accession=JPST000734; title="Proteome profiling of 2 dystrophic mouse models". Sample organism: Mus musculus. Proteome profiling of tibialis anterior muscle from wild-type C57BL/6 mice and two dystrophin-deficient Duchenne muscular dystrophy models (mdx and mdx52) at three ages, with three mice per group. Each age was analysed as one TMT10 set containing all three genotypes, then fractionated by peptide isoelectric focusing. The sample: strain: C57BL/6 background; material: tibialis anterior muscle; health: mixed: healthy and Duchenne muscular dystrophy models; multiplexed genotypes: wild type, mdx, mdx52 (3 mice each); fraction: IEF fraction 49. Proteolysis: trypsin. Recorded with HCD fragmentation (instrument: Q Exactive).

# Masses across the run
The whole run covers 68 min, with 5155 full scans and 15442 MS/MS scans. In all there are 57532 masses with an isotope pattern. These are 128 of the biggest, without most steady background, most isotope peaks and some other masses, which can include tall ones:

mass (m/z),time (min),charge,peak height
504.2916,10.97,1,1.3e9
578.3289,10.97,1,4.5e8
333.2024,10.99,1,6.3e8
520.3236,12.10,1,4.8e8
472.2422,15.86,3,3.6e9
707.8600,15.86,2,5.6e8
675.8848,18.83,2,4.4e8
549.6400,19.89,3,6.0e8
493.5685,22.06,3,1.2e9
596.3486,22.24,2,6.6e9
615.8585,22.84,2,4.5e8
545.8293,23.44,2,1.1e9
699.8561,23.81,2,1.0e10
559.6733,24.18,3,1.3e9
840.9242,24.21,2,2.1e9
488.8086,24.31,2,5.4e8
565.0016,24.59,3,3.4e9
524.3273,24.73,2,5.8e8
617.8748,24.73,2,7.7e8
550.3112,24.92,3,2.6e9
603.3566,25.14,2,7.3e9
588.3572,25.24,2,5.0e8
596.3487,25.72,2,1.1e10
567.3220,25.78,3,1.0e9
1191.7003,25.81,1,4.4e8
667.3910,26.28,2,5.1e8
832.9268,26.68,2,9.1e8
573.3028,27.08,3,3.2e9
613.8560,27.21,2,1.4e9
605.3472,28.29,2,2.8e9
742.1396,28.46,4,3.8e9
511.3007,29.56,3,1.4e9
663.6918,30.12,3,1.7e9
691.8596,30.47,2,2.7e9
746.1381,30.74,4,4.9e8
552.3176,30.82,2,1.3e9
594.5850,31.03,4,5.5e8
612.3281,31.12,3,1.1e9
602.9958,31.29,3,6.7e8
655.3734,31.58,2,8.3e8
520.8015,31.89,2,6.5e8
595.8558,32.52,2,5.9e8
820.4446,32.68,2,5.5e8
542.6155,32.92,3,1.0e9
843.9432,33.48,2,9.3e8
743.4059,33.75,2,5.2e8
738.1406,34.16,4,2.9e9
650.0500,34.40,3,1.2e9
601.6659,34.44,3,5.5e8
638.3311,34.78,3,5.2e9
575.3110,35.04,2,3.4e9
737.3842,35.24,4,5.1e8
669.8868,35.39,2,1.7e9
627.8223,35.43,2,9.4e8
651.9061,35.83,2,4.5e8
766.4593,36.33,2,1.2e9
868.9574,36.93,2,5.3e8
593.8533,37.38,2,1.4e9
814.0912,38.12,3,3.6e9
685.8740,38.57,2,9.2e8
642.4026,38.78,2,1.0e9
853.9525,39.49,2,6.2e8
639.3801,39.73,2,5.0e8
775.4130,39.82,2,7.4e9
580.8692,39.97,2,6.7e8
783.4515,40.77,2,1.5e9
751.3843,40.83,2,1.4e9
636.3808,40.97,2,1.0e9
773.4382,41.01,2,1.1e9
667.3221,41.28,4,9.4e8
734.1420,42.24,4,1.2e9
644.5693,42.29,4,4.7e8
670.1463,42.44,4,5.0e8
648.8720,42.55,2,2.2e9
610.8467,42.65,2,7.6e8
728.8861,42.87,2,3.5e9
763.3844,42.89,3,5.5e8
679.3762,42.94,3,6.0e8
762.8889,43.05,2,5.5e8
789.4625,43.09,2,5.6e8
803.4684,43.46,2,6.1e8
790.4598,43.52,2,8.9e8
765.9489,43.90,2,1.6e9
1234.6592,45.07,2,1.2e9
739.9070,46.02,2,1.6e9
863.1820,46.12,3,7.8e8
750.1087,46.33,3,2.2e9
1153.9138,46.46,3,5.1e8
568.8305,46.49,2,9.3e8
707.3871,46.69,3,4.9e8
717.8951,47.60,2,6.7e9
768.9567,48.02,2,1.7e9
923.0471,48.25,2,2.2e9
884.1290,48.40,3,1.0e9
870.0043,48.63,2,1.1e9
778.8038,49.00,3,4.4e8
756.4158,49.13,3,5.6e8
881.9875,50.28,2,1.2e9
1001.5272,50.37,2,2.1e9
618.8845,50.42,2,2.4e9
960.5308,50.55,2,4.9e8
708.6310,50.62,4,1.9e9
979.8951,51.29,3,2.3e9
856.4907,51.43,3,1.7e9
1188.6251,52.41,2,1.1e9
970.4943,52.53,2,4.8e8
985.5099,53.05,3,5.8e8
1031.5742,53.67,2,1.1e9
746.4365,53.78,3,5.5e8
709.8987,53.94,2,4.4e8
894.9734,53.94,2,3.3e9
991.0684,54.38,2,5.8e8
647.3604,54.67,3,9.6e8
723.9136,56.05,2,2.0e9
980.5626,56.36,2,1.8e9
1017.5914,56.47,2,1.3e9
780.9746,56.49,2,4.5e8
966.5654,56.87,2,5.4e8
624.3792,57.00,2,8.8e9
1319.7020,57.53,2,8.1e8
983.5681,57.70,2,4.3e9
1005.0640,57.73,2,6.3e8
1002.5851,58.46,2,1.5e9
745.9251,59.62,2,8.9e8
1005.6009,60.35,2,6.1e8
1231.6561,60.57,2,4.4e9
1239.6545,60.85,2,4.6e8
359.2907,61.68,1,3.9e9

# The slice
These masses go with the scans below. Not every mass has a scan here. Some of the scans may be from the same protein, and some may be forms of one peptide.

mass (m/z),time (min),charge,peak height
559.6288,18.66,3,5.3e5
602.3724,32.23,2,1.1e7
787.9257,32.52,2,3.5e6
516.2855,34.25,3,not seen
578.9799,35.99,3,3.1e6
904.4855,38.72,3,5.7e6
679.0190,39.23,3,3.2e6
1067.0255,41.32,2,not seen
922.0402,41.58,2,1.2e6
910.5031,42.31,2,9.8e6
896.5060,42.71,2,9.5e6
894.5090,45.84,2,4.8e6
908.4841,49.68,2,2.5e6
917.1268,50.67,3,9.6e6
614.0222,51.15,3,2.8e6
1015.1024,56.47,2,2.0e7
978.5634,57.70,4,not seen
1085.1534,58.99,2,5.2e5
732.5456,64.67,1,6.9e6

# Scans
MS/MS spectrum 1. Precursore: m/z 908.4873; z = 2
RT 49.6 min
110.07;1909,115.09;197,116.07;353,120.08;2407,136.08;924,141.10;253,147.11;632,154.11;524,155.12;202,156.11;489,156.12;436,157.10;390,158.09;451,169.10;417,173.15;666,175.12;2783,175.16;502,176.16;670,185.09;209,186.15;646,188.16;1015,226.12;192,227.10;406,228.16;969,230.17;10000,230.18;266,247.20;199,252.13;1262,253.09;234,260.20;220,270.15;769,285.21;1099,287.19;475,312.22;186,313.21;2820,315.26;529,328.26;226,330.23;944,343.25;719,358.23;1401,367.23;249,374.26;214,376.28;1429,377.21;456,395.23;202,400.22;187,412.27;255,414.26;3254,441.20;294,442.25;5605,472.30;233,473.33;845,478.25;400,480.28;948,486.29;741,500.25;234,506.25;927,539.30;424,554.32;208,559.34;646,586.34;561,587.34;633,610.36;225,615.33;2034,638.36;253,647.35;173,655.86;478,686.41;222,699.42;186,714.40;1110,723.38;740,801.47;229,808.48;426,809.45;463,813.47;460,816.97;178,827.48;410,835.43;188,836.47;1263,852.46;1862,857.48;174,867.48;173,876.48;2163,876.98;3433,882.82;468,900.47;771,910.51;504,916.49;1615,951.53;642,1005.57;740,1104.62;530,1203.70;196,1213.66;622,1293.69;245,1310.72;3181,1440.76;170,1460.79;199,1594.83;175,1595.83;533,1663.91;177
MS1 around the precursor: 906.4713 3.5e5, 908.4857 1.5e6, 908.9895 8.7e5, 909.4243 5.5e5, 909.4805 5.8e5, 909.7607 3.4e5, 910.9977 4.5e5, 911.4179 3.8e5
Fragment matches: y1 = 175.12, y5 = 647.35, y8 = 916.49, y11 = 1213.66, y12 = 1310.72, y12^2 = 655.86, b1 = 377.21, b2 = 506.25, b6 = 900.47, y1-NH3 = 158.09, y3-NH3 = 400.22, y12-NH3 = 1293.69, b2-CH4SO = 442.25, b3-CH4SO = 539.30, b5-CH4SO = 723.38, b6-CH4SO = 836.47, a2 = 478.25, precursor-CH4SO^2 = 876.48, cleaved tag = 230.17, precursor-CH4SO^2 iso1 = 876.98
Peptide candidates:
1. [TMT6plex]-M[Oxidation]EPPSIPATMVLER	strong, 90%
From: Cardiomyopathy-associated protein 5 (Cmya5, Q70KF4)

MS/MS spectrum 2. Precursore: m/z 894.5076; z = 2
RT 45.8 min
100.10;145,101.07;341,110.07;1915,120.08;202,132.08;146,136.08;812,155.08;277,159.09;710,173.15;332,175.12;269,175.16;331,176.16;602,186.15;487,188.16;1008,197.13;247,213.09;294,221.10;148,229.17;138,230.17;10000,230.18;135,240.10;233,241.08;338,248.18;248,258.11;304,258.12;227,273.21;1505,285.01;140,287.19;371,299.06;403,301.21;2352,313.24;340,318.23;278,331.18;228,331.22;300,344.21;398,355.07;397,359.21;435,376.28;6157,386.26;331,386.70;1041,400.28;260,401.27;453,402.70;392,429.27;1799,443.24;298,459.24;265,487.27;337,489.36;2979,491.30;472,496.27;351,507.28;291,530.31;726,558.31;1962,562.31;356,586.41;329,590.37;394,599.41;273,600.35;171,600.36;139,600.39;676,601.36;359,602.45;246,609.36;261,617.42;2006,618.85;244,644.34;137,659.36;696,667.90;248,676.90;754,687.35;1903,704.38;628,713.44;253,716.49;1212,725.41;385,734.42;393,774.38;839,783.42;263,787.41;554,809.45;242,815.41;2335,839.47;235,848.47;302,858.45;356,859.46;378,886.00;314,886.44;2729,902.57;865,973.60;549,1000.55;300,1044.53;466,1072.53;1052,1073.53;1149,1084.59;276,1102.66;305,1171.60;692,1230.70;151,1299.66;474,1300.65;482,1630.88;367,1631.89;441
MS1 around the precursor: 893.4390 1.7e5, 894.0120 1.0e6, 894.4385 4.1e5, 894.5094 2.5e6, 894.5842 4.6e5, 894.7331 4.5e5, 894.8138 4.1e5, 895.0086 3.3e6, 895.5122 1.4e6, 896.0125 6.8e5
Fragment matches: y1 = 376.28, y2 = 489.36, y3 = 617.42, y4 = 716.49, y5 = 902.57, y6 = 973.60, y8 = 1230.70, b1 = 301.21, b2 = 429.27, b3 = 558.31, b4 = 687.35, b5 = 815.41, b6 = 886.44, b7 = 1072.53, b8 = 1171.60, b9 = 1299.66, y3-H2O = 599.41, y3-NH3 = 600.39, a1 = 273.21, a2 = 401.27, a3 = 530.31, a4 = 659.36, a5 = 787.41, a6 = 858.45, a7 = 1044.53, int QE-H2O = 240.10, int QE = 258.11, int AW = 258.12, Q immonium = 101.07, W immonium = 159.09, cleaved tag = 230.17, a6 iso1 = 859.46, b7 iso1 = 1073.53
Peptide candidates:
1. [TMT6plex]-AQEEQAWVQLK[TMT6plex]	very strong, 99%
From: Small ribosomal subunit protein mS26 (Mrps26, Q80ZS3)

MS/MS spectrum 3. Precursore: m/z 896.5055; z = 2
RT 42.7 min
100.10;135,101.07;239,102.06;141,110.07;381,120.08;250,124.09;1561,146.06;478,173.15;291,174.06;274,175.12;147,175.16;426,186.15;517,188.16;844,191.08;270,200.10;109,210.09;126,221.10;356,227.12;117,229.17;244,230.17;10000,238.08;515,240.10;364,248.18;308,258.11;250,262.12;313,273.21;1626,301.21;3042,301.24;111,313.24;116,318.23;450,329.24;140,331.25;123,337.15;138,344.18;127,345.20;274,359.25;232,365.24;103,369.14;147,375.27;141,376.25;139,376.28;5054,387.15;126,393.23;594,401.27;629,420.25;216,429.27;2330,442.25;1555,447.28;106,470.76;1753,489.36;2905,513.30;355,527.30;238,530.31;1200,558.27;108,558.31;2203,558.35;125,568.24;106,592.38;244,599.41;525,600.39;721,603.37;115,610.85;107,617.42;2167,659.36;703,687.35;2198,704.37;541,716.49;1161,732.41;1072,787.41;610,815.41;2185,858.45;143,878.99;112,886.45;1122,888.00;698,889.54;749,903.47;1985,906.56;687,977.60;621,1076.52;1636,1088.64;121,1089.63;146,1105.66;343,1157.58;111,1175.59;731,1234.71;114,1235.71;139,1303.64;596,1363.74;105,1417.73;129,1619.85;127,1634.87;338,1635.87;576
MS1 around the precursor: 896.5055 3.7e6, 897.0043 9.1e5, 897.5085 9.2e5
Compared with scan 2, the neutral mass is about 4.00 Da heavier. Recurring here: that scan's b3, b4, b5, b6, y1, y2, y3 and y4. Shifted by that mass: scan 2's b7 to 1076.52, b8 to 1175.59, b9 to 1303.64, y5 to 906.56, y6 to 977.60.
Fragment matches: y1 = 376.28, y2 = 489.36, y3 = 617.42, y4 = 716.49, y5 = 906.56, y6 = 977.60, y7 = 1105.66, y8 = 1234.71, y9 = 1363.74, b1 = 301.21, b2 = 429.27, b3 = 558.31, b4 = 687.35, b5 = 815.41, b6 = 886.45, b7 = 1076.52, b8 = 1175.59, b9 = 1303.64, y1-NH3 = 359.25, y3-H2O = 599.41, y3-NH3 = 600.39, y5-NH3 = 889.54, y7-NH3 = 1088.64, b8-H2O = 1157.58, a1 = 273.21, a2 = 401.27, a3 = 530.31, a4 = 659.36, a5 = 787.41, a6 = 858.45, precursor-NH3^2 = 888.00, int QA = 200.10, int QE-H2O = 240.10, int QE = 258.11, int AW[Trp->Kynurenin] = 262.12, int QEE-H2O = 369.14, int QEE = 387.15, Q immonium = 101.07, E immonium = 102.06, cleaved tag = 230.17, y8 iso1 = 1235.71
Peptide candidates:
1. [TMT6plex]-AQEEQAW[Trp->Kynurenin]VQLK[TMT6plex]	strong, 90%
From: Small ribosomal subunit protein mS26 (Mrps26, Q80ZS3)

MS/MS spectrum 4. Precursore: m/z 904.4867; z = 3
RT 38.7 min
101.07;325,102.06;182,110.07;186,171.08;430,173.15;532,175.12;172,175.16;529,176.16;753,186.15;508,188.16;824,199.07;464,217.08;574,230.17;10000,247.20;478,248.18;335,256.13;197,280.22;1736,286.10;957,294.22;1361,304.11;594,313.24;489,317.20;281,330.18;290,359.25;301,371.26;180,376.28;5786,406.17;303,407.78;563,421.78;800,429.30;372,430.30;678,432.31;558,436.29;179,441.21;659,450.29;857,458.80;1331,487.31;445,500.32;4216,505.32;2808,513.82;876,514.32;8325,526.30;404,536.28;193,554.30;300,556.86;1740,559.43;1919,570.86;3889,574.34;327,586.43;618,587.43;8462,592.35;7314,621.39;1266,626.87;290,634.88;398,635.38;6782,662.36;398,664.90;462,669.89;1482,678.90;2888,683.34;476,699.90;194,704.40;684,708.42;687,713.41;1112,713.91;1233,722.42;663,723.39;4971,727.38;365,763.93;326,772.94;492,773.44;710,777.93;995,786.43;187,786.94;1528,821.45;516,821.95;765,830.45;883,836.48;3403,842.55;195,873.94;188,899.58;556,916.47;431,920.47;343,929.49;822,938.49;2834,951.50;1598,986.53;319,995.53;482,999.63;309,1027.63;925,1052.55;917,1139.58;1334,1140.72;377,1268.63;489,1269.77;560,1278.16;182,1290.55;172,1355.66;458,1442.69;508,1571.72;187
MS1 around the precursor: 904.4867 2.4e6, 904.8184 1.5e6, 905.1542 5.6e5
Fragment matches: y1 = 376.28, y2 = 505.32, y3 = 592.35, y4 = 723.39, y5 = 836.48, y6 = 951.50, y7 = 1052.55, y8 = 1139.58, y9 = 1268.63, y10 = 1355.66, y11 = 1442.69, y12 = 1571.72, b1 = 587.43, b1^2 = 294.22, b3^2 = 371.26, b4 = 842.55, b4^2 = 421.78, b5 = 899.58, b5^2 = 450.29, b6 = 1027.63, b6^2 = 514.32, b7 = 1140.72, b7^2 = 570.86, b8 = 1269.77, b8^2 = 635.38, b9^2 = 678.90, b10^2 = 722.42, b11^2 = 786.94, b12^2 = 830.45, b14^2 = 938.49, y1-NH3 = 359.25, y2-H2O = 487.31, y3-H2O = 574.34, b8-NH3^2 = 626.87, b9-H2O^2 = 669.89, b10-H2O^2 = 713.41, b11-H2O^2 = 777.93, b12-H2O^2 = 821.45, b14-H2O^2 = 929.49, b15-NH3^2 = 986.53, a1 = 559.43, a6 = 999.63, int ES-H2O = 199.07, int ES = 217.08, int PGT = 256.13, int ESS-H2O = 286.10, int ESS = 304.11, int PGTGQ = 441.21, int PGTGQL = 554.30, Q immonium = 101.07, E immonium = 102.06, cleaved tag = 230.17, b10-H2O^2 iso1 = 713.91, b12-H2O^2 iso1 = 821.95
Peptide candidates:
1. [TMT6plex]-K[TMT6plex]PGTGQLESSESTDLMSEK[TMT6plex]	very strong, 99%
From: Cardiomyopathy-associated protein 5 (Cmya5, Q70KF4)

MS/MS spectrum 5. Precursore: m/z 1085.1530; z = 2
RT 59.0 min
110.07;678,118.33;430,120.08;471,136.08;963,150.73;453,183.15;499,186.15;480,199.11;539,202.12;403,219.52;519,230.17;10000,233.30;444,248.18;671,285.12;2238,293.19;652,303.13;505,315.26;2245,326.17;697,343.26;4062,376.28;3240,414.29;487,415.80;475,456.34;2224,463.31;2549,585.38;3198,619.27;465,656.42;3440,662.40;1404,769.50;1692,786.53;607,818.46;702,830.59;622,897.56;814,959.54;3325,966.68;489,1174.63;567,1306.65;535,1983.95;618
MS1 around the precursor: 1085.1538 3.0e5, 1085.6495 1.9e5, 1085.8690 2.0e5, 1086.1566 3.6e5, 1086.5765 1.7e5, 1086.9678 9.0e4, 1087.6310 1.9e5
Fragment matches: y1 = 376.28, y2 = 463.31, y4 = 662.40, y7 = 959.54, b1 = 343.26, b2 = 456.34, b3 = 585.38, b4 = 656.42, b5 = 769.50, b6 = 897.56, a1 = 315.26, cleaved tag = 230.17
Peptide candidates:
1. [TMT6plex]-LLEALQLSLPAEAQSK[TMT6plex]	very strong, 99%
From: Rho GTPase-activating protein 6 (Arhgap6, O54834)

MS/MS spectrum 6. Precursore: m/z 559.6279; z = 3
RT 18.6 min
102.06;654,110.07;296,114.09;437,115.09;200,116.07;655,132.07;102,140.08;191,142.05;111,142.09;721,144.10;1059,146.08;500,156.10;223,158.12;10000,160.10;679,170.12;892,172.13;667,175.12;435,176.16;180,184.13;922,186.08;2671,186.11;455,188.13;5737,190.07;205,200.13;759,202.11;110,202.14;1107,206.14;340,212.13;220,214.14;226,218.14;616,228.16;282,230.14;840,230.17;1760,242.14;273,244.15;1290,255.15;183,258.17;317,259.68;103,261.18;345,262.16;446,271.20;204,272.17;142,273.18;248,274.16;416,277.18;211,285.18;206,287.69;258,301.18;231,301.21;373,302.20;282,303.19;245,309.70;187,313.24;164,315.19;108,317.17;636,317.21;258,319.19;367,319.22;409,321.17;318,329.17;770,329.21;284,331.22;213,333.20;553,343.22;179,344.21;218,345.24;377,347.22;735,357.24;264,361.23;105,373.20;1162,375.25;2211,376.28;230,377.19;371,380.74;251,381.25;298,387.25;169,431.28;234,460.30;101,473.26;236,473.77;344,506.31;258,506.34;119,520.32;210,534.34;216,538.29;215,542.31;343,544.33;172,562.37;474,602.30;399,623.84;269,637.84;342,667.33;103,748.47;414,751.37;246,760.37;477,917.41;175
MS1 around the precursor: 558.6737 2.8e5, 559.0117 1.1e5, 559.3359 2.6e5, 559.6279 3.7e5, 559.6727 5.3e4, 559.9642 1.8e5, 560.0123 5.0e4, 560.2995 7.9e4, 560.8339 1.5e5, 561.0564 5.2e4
Fragment matches: y1 = 175.12, y2 = 272.17, y3^2 = 202.11, y4^2 = 380.74, y6^2 = 473.77, y7^2 = 538.29, y9^2 = 667.33, b1 = 344.21, b2 = 473.26, b3 = 602.30, b6 = 917.41, b7^2 = 637.84, y2-NH3 = 255.15, E immonium = 102.06, cleaved tag = 230.17
Peptide candidates:
1. [TMT6plex]-NEEEGEK[TMT6plex]MPR	strong, 90%
From: Complement C1r-A subcomponent (C1ra, Q8CG16) (or a close relative)

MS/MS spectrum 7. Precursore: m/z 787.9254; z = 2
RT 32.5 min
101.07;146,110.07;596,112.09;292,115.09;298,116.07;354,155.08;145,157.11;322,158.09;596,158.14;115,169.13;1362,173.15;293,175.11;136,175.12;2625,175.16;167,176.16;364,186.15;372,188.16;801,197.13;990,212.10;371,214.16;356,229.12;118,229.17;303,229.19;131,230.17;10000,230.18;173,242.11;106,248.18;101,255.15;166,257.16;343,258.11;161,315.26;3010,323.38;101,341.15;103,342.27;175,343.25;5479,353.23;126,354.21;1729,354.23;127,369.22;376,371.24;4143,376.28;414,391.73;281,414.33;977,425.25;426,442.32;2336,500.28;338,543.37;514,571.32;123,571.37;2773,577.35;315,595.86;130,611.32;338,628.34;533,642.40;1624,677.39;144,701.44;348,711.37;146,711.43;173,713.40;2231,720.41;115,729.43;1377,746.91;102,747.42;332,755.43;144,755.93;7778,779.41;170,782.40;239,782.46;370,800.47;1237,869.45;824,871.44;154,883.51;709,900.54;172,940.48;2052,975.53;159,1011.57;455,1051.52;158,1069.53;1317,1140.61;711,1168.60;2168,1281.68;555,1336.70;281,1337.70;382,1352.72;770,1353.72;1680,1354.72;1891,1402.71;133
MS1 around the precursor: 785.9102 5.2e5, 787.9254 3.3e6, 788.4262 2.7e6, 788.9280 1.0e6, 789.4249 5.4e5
Fragment matches: y1 = 175.12, y3 = 371.24, y4 = 500.28, y5 = 628.34, b1 = 343.25, b2 = 442.32, b3 = 571.37, b4 = 642.40, b5 = 729.43, b6 = 800.47, y1-H2O = 157.11, y1-NH3 = 158.09, y2-NH3 = 257.16, y3-H2O = 353.23, y3-NH3 = 354.21, y5-NH3 = 611.32, y6-CH4SO = 711.37, y8-CH4SO = 869.45, y9-CH4SO = 940.48, y10-CH4SO = 1069.53, y11-CH4SO = 1168.60, b5-H2O = 711.43, b6-H2O = 782.46, b7-CH4SO = 883.51, b8-CH4SO = 1011.57, b9-CH4SO = 1140.61, a1 = 315.26, a2 = 414.33, a3 = 543.37, a5 = 701.44, precursor-CH4SO^2 = 755.93, precursor-NH3^2 = 779.41, Q immonium = 101.07, R-NH3 immonium = 112.09, cleaved tag = 230.17
Peptide candidates:
1. [TMT6plex]-LVEASAM[Oxidation]QEPVR	very strong, 99%
From: Peroxisome assembly protein 12 (Pex12, Q8VC48)

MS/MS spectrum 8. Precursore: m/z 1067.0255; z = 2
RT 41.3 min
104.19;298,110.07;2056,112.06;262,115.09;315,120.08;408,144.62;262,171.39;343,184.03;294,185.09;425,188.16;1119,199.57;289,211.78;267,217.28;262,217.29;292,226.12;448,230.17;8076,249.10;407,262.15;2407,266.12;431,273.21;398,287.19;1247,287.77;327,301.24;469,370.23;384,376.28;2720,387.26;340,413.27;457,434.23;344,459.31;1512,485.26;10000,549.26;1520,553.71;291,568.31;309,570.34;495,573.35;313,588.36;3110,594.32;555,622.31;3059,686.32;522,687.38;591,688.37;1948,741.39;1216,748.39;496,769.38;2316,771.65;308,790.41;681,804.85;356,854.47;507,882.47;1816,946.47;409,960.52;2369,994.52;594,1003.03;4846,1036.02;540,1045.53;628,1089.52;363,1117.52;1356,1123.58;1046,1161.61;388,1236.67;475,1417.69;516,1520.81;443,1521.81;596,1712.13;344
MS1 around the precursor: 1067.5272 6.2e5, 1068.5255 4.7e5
Fragment matches: y1 = 376.28, b1 = 287.19, b2 = 434.23, b3 = 549.26, b4 = 686.32, b6 = 946.47, y2-CH4SO = 459.31, y3-CH4SO = 588.36, y5-CH4SO = 790.41, y7-CH4SO = 960.52, y8-CH4SO = 1123.58, y9-CH4SO = 1236.67, y11-CH4SO = 1520.81, b2-CH4SO = 370.23, b3-CH4SO = 485.26, b4-CH4SO = 622.31, b5-CH4SO = 769.38, b6-CH4SO = 882.47, b7-CH4SO = 1045.53, b11-CH4SO = 1417.69, H immonium = 110.07, F immonium = 120.08, cleaved tag = 230.17, y11-CH4SO iso1 = 1521.81
Peptide candidates:
1. [TMT6plex]-GM[Oxidation]DHFLYGLSDEM[Oxidation]K[TMT6plex]	strong, 90%
From: Presequence protease, mitochondrial (Pitrm1, Q8K411)

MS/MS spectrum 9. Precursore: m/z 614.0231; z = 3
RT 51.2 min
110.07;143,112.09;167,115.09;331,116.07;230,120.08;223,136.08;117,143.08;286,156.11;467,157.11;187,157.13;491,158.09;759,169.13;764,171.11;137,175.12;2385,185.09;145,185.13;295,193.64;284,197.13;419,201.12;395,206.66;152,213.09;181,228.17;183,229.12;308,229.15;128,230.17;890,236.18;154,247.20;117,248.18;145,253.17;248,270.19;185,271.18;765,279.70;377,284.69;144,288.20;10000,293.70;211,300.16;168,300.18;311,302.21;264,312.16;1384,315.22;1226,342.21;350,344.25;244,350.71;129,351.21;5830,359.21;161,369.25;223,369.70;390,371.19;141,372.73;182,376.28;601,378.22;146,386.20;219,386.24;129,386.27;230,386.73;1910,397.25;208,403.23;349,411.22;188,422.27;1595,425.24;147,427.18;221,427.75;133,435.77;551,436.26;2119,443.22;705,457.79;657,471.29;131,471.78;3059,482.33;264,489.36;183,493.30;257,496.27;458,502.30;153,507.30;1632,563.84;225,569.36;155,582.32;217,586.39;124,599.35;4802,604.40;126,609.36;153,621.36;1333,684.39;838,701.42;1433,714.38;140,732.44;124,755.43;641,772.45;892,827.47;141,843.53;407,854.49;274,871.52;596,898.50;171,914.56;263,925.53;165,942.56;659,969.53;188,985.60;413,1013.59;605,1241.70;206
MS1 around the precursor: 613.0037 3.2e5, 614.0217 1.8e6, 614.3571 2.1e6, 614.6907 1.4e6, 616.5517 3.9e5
Fragment matches: y1 = 175.12, y2 = 288.20, y3 = 403.23, y4 = 502.30, y5 = 599.35, y5^2 = 300.18, y6 = 714.38, y7 = 827.47, y8 = 898.50, y9 = 969.53, b1 = 386.27, b1^2 = 193.64, b3 = 586.39, b3^2 = 293.70, b4 = 701.42, b4^2 = 351.21, b5 = 772.45, b5^2 = 386.73, b6 = 871.52, b6^2 = 436.26, b7 = 942.56, b7^2 = 471.78, b8 = 1013.59, b8^2 = 507.30, b9^2 = 563.84, b10 = 1241.70, b10^2 = 621.36, y1-H2O = 157.11, y1-NH3 = 158.09, y2-H2O = 270.19, y2-NH3 = 271.18, y3-NH3 = 386.20, y5-NH3 = 582.32, b2-NH3 = 482.33, b3-NH3 = 569.36, b3-H2O^2 = 284.69, b4-NH3 = 684.39, b4-H2O^2 = 342.21, b5-NH3 = 755.43, b5-NH3^2 = 378.22, b6-NH3 = 854.49, b6-NH3^2 = 427.75, b7-NH3 = 925.53, a6 = 843.53, a7 = 914.56, a8 = 985.60, int AA-CO = 115.09, int AA = 143.08, int AL-CO = 157.13, int PV-CO = 169.13, int AV = 171.11, int DP-CO = 185.09, int AL = 185.13, int PV = 197.13, int IS = 201.12, int DP = 213.09, int LD = 229.12, int ALD = 300.16, int DPV = 312.16, int AALD = 371.19, int LDPV = 425.24, int DPVD = 427.18, R-NH3 immonium = 112.09, cleaved tag = 230.17
Peptide candidates:
1. [TMT6plex]-RISDAVAALDPVDLR	very strong, 99%
From: Myomesin 2 (Myom2, Q14BI5)

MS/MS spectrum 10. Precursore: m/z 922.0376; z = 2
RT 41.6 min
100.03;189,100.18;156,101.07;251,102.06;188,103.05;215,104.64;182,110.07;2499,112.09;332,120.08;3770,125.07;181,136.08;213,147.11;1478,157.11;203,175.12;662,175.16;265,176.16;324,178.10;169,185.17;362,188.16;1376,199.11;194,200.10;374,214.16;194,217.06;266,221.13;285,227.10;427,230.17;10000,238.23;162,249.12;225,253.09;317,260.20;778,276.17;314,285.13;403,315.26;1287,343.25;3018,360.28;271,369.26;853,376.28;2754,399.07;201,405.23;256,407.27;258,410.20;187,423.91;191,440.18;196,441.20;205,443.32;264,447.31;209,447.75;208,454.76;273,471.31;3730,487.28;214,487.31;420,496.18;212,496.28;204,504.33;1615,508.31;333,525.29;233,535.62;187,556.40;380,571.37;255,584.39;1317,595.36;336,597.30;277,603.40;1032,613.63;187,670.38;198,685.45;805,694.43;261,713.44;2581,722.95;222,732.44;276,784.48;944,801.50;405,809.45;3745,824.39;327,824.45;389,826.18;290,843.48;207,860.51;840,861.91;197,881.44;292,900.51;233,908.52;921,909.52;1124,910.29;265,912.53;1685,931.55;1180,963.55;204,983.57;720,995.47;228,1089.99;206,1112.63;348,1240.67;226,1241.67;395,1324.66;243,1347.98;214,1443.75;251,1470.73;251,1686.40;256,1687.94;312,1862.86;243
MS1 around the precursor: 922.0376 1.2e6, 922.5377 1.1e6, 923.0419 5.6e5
Fragment matches: y1 = 376.28, y2 = 504.33, y3 = 603.40, y4 = 732.44, y5 = 860.51, y6 = 931.55, b1 = 343.25, b2 = 471.31, b3 = 584.39, b4 = 713.44, b5 = 784.48, b6 = 912.53, b7 = 983.57, b9 = 1240.67, y2-NH3 = 487.31, y5-NH3 = 843.48, y8-H2O = 1112.63, y9-H2O = 1241.67, a1 = 315.26, a2 = 443.32, a3 = 556.40, a4 = 685.45, Q immonium = 101.07, E immonium = 102.06, cleaved tag = 230.17
Peptide candidates:
1. [TMT6plex]-LQLEAQAQEVQK[TMT6plex]	very strong, 99%
From: Small ribosomal subunit protein mS26 (Mrps26, Q80ZS3)

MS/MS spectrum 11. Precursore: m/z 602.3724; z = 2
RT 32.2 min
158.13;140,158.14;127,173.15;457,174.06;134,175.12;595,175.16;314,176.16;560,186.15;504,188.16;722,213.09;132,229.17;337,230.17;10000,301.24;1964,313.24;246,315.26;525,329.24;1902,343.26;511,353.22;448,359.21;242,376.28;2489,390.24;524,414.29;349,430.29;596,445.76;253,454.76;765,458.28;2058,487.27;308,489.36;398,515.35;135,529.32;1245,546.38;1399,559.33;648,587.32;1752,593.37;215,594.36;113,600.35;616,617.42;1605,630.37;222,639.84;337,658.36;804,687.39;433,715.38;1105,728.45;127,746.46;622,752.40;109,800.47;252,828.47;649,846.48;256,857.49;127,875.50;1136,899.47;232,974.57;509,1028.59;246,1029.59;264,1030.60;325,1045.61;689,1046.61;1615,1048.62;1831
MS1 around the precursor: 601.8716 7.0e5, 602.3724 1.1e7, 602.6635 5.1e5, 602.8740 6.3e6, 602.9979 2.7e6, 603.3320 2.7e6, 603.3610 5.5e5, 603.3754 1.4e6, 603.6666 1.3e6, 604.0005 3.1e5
Fragment matches: y1 = 376.28, y2 = 489.36, y3 = 546.38, y4 = 617.42, y5 = 746.46, y6 = 875.50, b1 = 329.24, b2 = 458.28, b3 = 587.32, b4 = 658.36, b5 = 715.38, b6 = 828.47, y5-H2O = 728.45, y6-H2O = 857.49, a1 = 301.24, a2 = 430.29, a3 = 559.33, a4 = 630.37, a5 = 687.39, a6 = 800.47, precursor-H2O^2 = 593.37, cleaved tag = 230.17
Peptide candidates:
1. [TMT6plex]-VEEAGLK[TMT6plex]	very strong, 99%
From: E3 ubiquitin-protein ligase RNF123 (Rnf123, Q5XPI3)

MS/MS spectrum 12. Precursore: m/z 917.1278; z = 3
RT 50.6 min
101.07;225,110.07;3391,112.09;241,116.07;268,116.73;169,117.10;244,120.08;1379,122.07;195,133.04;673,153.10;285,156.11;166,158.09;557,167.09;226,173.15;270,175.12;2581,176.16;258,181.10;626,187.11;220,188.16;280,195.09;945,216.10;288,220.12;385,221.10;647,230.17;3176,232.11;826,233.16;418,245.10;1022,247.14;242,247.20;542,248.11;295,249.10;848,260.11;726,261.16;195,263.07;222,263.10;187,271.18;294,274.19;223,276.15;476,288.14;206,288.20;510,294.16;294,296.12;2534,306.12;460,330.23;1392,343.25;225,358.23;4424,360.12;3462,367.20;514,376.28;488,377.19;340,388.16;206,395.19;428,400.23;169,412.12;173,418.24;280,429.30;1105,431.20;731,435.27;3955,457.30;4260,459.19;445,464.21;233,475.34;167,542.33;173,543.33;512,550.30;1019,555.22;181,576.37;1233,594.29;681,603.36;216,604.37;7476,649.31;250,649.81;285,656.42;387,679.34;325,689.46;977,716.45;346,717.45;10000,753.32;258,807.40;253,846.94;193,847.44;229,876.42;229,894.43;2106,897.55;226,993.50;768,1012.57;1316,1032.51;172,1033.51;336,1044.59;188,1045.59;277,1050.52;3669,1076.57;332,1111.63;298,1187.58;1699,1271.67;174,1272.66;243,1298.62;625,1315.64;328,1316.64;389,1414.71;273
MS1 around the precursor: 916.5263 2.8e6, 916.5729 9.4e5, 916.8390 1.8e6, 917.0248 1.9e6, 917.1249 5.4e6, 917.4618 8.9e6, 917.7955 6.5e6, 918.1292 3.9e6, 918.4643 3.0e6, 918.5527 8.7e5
Fragment matches: y1 = 175.12, y2 = 288.20, y3 = 435.27, y4 = 550.30, y5 = 679.34, y6 = 807.40, y7 = 894.43, y8 = 993.50, y9 = 1050.52, y10 = 1187.58, y10^2 = 594.29, y11 = 1315.64, y12 = 1414.71, b1 = 358.23, b2 = 457.30, b3 = 604.37, b4 = 717.45, b7 = 1076.57, y1-NH3 = 158.09, y2-NH3 = 271.18, y3-NH3 = 418.24, y7-H2O = 876.42, y9-H2O = 1032.51, y9-NH3 = 1033.51, y11-NH3 = 1298.62, y11-H2O^2 = 649.31, y11-NH3^2 = 649.81, b7-CH4SO = 1012.57, b8-CH4SO = 1111.63, b9-CH4SO = 1271.67, a1 = 330.23, a2 = 429.30, a3 = 576.37, a4 = 689.46, int HG-CO = 167.09, int VS = 187.11, int HG = 195.09, int SQ = 216.10, int VC[Carbamidomethyl]-CO = 232.11, int FL-CO = 233.16, int PM[Oxidation] = 245.10, int VF = 247.14, int VC[Carbamidomethyl] = 260.11, int FL = 261.16, int M[Oxidation]D = 263.07, int DF = 263.10, int HGV = 294.16, int PM[Oxidation]D = 360.12, int C[Carbamidomethyl]VQ = 388.16, int PM[Oxidation]DV = 459.19, Q immonium = 101.07, H immonium = 110.07, R-NH3 immonium = 112.09, F immonium = 120.08, C(cam) immonium = 133.04, cleaved tag = 230.17, b9-CH4SO iso1 = 1272.66, y11 iso1 = 1316.64
Peptide candidates:
1. [TMT6plex]-QVFLPM[Oxidation]DVC[Carbamidomethyl]VQHGVSQEDFLR	very strong, 99%
From: NADH dehydrogenase (ubiquinone) complex I, assembly factor 6 (Ndufaf6, A2AIL4)

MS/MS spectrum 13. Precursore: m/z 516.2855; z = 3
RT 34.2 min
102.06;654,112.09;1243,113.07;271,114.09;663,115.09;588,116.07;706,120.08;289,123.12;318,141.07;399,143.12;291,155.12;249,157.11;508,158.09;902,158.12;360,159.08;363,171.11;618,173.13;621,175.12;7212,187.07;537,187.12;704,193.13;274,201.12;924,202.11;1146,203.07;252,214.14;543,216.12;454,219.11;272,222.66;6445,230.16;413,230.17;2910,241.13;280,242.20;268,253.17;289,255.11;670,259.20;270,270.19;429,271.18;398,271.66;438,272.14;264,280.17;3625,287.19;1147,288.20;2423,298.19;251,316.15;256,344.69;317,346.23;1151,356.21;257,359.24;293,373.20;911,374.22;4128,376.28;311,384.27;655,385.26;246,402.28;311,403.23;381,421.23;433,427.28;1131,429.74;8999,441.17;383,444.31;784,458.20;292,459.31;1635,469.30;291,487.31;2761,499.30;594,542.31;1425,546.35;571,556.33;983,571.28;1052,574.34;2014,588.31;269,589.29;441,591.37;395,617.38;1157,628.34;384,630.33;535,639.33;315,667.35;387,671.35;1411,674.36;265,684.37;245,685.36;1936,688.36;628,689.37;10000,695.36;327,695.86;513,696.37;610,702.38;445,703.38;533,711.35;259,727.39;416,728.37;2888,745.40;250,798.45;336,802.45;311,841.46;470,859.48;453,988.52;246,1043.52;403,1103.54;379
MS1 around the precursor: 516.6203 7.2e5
Fragment matches: y1 = 175.12, y2 = 288.20, y3 = 444.31, y3^2 = 222.66, y4^2 = 280.17, y5^2 = 344.69, y6 = 745.40, y6^2 = 373.20, y7^2 = 429.74, b1 = 287.19, b2 = 374.22, b3 = 487.31, b4 = 574.34, b5 = 689.37, b6 = 802.45, b7 = 859.48, b8 = 988.52, b9 = 1103.54, b10^2 = 630.33, y1-H2O = 157.11, y1-NH3 = 158.09, y2-H2O = 270.19, y2-NH3 = 271.18, y3-NH3 = 427.28, y3-NH3^2 = 214.14, y4-NH3 = 542.31, y4-NH3^2 = 271.66, y6-H2O = 727.39, y6-NH3 = 728.37, y7-NH3^2 = 421.23, y9-NH3 = 1043.52, b2-H2O = 356.21, b3-H2O = 469.30, b4-H2O = 556.33, b5-H2O = 671.35, b7-H2O = 841.46, a1 = 259.20, a2 = 346.23, a3 = 459.31, a4 = 546.35, int LG-CO = 143.12, int GE-CO = 159.08, int LG = 171.11, int SL-CO = 173.13, int GE = 187.07, int SL = 201.12, int SD = 203.07, int DR = 272.14, int LSD = 316.15, int GEDR = 458.20, E immonium = 102.06, R-NH3 immonium = 112.09, cleaved tag = 230.17
Peptide candidates:
1. [TMT6plex]-GSLSDLGEDRLR	very strong, 99%
From: Cardiomyopathy-associated protein 5 (Cmya5, Q70KF4)

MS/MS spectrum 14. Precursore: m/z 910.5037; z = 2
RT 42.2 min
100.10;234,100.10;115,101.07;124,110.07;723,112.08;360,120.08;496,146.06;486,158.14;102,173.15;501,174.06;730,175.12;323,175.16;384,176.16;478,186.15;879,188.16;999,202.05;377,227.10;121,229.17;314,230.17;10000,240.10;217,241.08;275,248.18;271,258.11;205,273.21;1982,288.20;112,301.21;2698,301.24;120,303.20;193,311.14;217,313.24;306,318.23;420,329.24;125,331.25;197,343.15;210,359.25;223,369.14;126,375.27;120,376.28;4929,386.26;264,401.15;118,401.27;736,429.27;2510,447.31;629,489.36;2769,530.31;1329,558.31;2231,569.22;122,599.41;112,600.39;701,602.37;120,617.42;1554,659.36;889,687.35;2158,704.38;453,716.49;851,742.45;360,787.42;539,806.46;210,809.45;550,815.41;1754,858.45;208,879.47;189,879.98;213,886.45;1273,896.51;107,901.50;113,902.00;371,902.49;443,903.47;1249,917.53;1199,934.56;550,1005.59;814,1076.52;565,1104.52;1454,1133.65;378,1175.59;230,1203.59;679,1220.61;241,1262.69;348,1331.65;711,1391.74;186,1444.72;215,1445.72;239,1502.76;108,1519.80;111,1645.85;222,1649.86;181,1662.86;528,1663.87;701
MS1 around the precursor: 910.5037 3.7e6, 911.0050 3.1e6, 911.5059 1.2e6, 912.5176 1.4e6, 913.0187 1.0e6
Compared with scan 2, the neutral mass is about 31.99 Da heavier. Shared peaks include that scan's b3, b4, b5, b6, y1, y2, y3 and y4. Shifted by that mass: scan 2's b7 to 1104.52, b8 to 1203.59, b9 to 1331.65, y5 to 934.56, y6 to 1005.59.
Fragment matches: y1 = 376.28, y2 = 489.36, y3 = 617.42, y4 = 716.49, y5 = 934.56, y6 = 1005.59, y7 = 1133.65, y8 = 1262.69, y9 = 1391.74, y10 = 1519.80, b1 = 301.21, b2 = 429.27, b3 = 558.31, b4 = 687.35, b5 = 815.41, b6 = 886.45, b7 = 1104.52, b8 = 1203.59, b9 = 1331.65, b10 = 1444.72, y1-NH3 = 359.25, y3-H2O = 599.41, y3-NH3 = 600.39, y5-NH3 = 917.53, y10-NH3 = 1502.76, a1 = 273.21, a2 = 401.27, a3 = 530.31, a4 = 659.36, a5 = 787.42, a6 = 858.45, a7 = 1076.52, a8 = 1175.59, precursor-H2O^2 = 901.50, int QE-H2O = 240.10, int QE = 258.11, Q immonium = 101.07, cleaved tag = 230.17, b10 iso1 = 1445.72
Peptide candidates:
1. [TMT6plex]-AQEEQAW[Dioxidation]VQLK[TMT6plex]	strong, 90%
From: Small ribosomal subunit protein mS26 (Mrps26, Q80ZS3)

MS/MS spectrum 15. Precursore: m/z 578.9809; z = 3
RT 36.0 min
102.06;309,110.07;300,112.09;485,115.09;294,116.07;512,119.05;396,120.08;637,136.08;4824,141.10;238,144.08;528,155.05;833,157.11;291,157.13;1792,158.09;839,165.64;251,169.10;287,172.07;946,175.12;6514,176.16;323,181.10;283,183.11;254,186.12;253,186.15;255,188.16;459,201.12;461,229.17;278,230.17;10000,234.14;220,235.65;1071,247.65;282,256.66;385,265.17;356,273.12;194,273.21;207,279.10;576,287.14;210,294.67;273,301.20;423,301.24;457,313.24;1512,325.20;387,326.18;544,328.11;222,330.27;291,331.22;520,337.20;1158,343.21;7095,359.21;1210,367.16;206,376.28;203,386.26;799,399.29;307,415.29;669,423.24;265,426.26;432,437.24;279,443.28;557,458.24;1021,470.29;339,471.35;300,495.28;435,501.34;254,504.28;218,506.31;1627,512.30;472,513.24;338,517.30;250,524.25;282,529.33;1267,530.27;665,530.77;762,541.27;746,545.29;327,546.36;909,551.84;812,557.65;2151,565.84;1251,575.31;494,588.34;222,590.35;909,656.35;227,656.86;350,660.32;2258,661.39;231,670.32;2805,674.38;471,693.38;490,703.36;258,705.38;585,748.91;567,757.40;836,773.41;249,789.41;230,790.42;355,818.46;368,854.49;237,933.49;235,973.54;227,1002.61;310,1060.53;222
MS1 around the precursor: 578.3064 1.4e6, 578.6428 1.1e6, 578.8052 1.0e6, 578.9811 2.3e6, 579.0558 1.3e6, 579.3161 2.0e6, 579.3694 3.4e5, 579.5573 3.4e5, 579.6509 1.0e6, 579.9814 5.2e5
Fragment matches: y1 = 175.12, y3^2 = 181.10, b1 = 359.21, b2 = 545.29, b3 = 660.32, b4 = 773.41, b5^2 = 565.84, y1-H2O = 157.11, y1-NH3 = 158.09, y2-NH3 = 273.12, y5-CH4SO = 541.27, a1 = 331.22, a2 = 517.30, precursor-CH4SO^3 = 557.65, E immonium = 102.06, R-NH3 immonium = 112.09, cleaved tag = 230.17
Peptide candidates:
1. [TMT6plex]-EWDLK[TMT6plex]PM[Oxidation]ADR	very strong, 98%
From: Delta-1-pyrroline-5-carboxylate dehydrogenase, mitochondrial (Aldh4a1, Q8CHT0)

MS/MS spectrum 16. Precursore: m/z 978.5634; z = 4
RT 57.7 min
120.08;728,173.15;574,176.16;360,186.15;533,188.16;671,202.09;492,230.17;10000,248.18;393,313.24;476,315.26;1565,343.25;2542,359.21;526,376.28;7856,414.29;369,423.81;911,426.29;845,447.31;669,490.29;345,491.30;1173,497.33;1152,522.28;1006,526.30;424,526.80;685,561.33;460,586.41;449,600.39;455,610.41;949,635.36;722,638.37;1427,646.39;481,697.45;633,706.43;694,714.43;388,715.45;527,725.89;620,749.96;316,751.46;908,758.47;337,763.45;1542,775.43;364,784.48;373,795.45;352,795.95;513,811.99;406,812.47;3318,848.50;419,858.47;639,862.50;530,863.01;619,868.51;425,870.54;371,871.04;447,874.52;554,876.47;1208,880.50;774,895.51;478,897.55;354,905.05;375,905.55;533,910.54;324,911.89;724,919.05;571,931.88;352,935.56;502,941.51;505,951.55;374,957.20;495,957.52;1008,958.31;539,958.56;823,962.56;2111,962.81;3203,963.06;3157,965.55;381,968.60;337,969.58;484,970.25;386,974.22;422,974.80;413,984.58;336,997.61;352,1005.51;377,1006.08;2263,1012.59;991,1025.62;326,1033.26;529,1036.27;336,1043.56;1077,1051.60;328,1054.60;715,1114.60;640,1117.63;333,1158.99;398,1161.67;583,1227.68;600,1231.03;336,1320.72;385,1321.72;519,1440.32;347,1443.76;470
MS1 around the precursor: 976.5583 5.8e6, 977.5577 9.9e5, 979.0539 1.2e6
Fragment matches: y1 = 376.28, y2 = 491.30, y3 = 638.37, y4 = 751.46, y5 = 880.50, y6 = 1043.56, y7 = 1114.60, y8 = 1227.68, y10 = 1443.76, y13^2 = 1006.08, y16^2 = 1161.67, y18^3 = 931.88, y19^3 = 969.58, y20^3 = 1012.59, y23^3 = 1117.63, b1 = 343.25, b2 = 490.29, b3 = 561.33, b6 = 876.47, b7 = 1005.51, b10^2 = 795.45, b18^3 = 895.51, b2-CH4SO = 426.29, b3-CH4SO = 497.33, b4-CH4SO = 610.41, b5-CH4SO = 697.45, b6-CH4SO = 812.47, b7-CH4SO = 941.51, b8-CH4SO = 1054.60, a1 = 315.26, precursor-CH4SO^4 = 962.56, int EIK[TMT6plex] = 600.39, int EIK[TMT6plex]N = 714.43, int PLK[TMT6plex]SE = 784.48, F immonium = 120.08, cleaved tag = 230.17, b10^2 iso1 = 795.95, precursor-CH4SO^4 iso1 = 962.81, precursor-CH4SO^4 iso2 = 963.06
Peptide candidates:
1. [TMT6plex]-LM[Oxidation]ALSN[Deamidated]EIK[TMT6plex]NPTIPLK[TMT6plex]SELAYEIFDK[TMT6plex]	very strong, 98%
From: Myomesin 2 (Myom2, Q14BI5)

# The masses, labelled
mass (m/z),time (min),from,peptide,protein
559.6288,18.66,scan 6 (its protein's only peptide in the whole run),[TMT6plex]-NEEEGEK[TMT6plex]MPR,C1ra (or a close relative) (rests on one peptide)
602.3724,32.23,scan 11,[TMT6plex]-VEEAGLK[TMT6plex],Rnf123
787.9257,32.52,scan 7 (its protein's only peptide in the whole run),[TMT6plex]-LVEASAM[Oxidation]QEPVR,Pex12 (rests on one peptide)
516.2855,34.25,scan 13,[TMT6plex]-GSLSDLGEDRLR,Cmya5
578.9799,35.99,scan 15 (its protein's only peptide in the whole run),[TMT6plex]-EWDLK[TMT6plex]PM[Oxidation]ADR,Aldh4a1 (rests on one peptide)
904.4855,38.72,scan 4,[TMT6plex]-K[TMT6plex]PGTGQLESSESTDLMSEK[TMT6plex],Cmya5
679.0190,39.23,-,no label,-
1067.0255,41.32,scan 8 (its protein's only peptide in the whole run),[TMT6plex]-GM[Oxidation]DHFLYGLSDEM[Oxidation]K[TMT6plex],Pitrm1 (rests on one peptide)
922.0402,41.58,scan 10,[TMT6plex]-LQLEAQAQEVQK[TMT6plex],Mrps26
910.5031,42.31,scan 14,[TMT6plex]-AQEEQAW[Dioxidation]VQLK[TMT6plex],Mrps26
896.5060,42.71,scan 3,[TMT6plex]-AQEEQAW[Trp->Kynurenin]VQLK[TMT6plex],Mrps26
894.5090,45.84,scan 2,[TMT6plex]-AQEEQAWVQLK[TMT6plex],Mrps26
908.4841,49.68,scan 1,[TMT6plex]-M[Oxidation]EPPSIPATMVLER,Cmya5
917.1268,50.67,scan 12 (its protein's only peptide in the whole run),[TMT6plex]-QVFLPM[Oxidation]DVC[Carbamidomethyl]VQHGVSQEDFLR,Ndufaf6 (rests on one peptide)
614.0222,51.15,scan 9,[TMT6plex]-RISDAVAALDPVDLR,Myom2
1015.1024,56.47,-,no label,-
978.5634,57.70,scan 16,[TMT6plex]-LM[Oxidation]ALSN[Deamidated]EIK[TMT6plex]NPTIPLK[TMT6plex]SELAYEIFDK[TMT6plex],Myom2
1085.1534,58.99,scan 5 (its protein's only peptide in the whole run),[TMT6plex]-LLEALQLSLPAEAQSK[TMT6plex],Arhgap6 (rests on one peptide)
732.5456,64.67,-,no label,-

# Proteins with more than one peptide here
- Scans 1, 4 and 13: 3 peptides of Cardiomyopathy-associated protein 5 (Cmya5, Q70KF4). These scans cover residues 373-386, 1849-1867 and 2206-2217 of its 3739 residues.
- Scans 2, 3, 10 and 14: 2 peptides of Small ribosomal subunit protein mS26 (Mrps26, Q80ZS3). These scans cover residues 124-135 and 143-153 of its 200 residues.
- Scans 9 and 16: 2 peptides of Myomesin 2 (Myom2, Q14BI5). These scans cover residues 470-484 and 1004-1029 of its 1463 residues.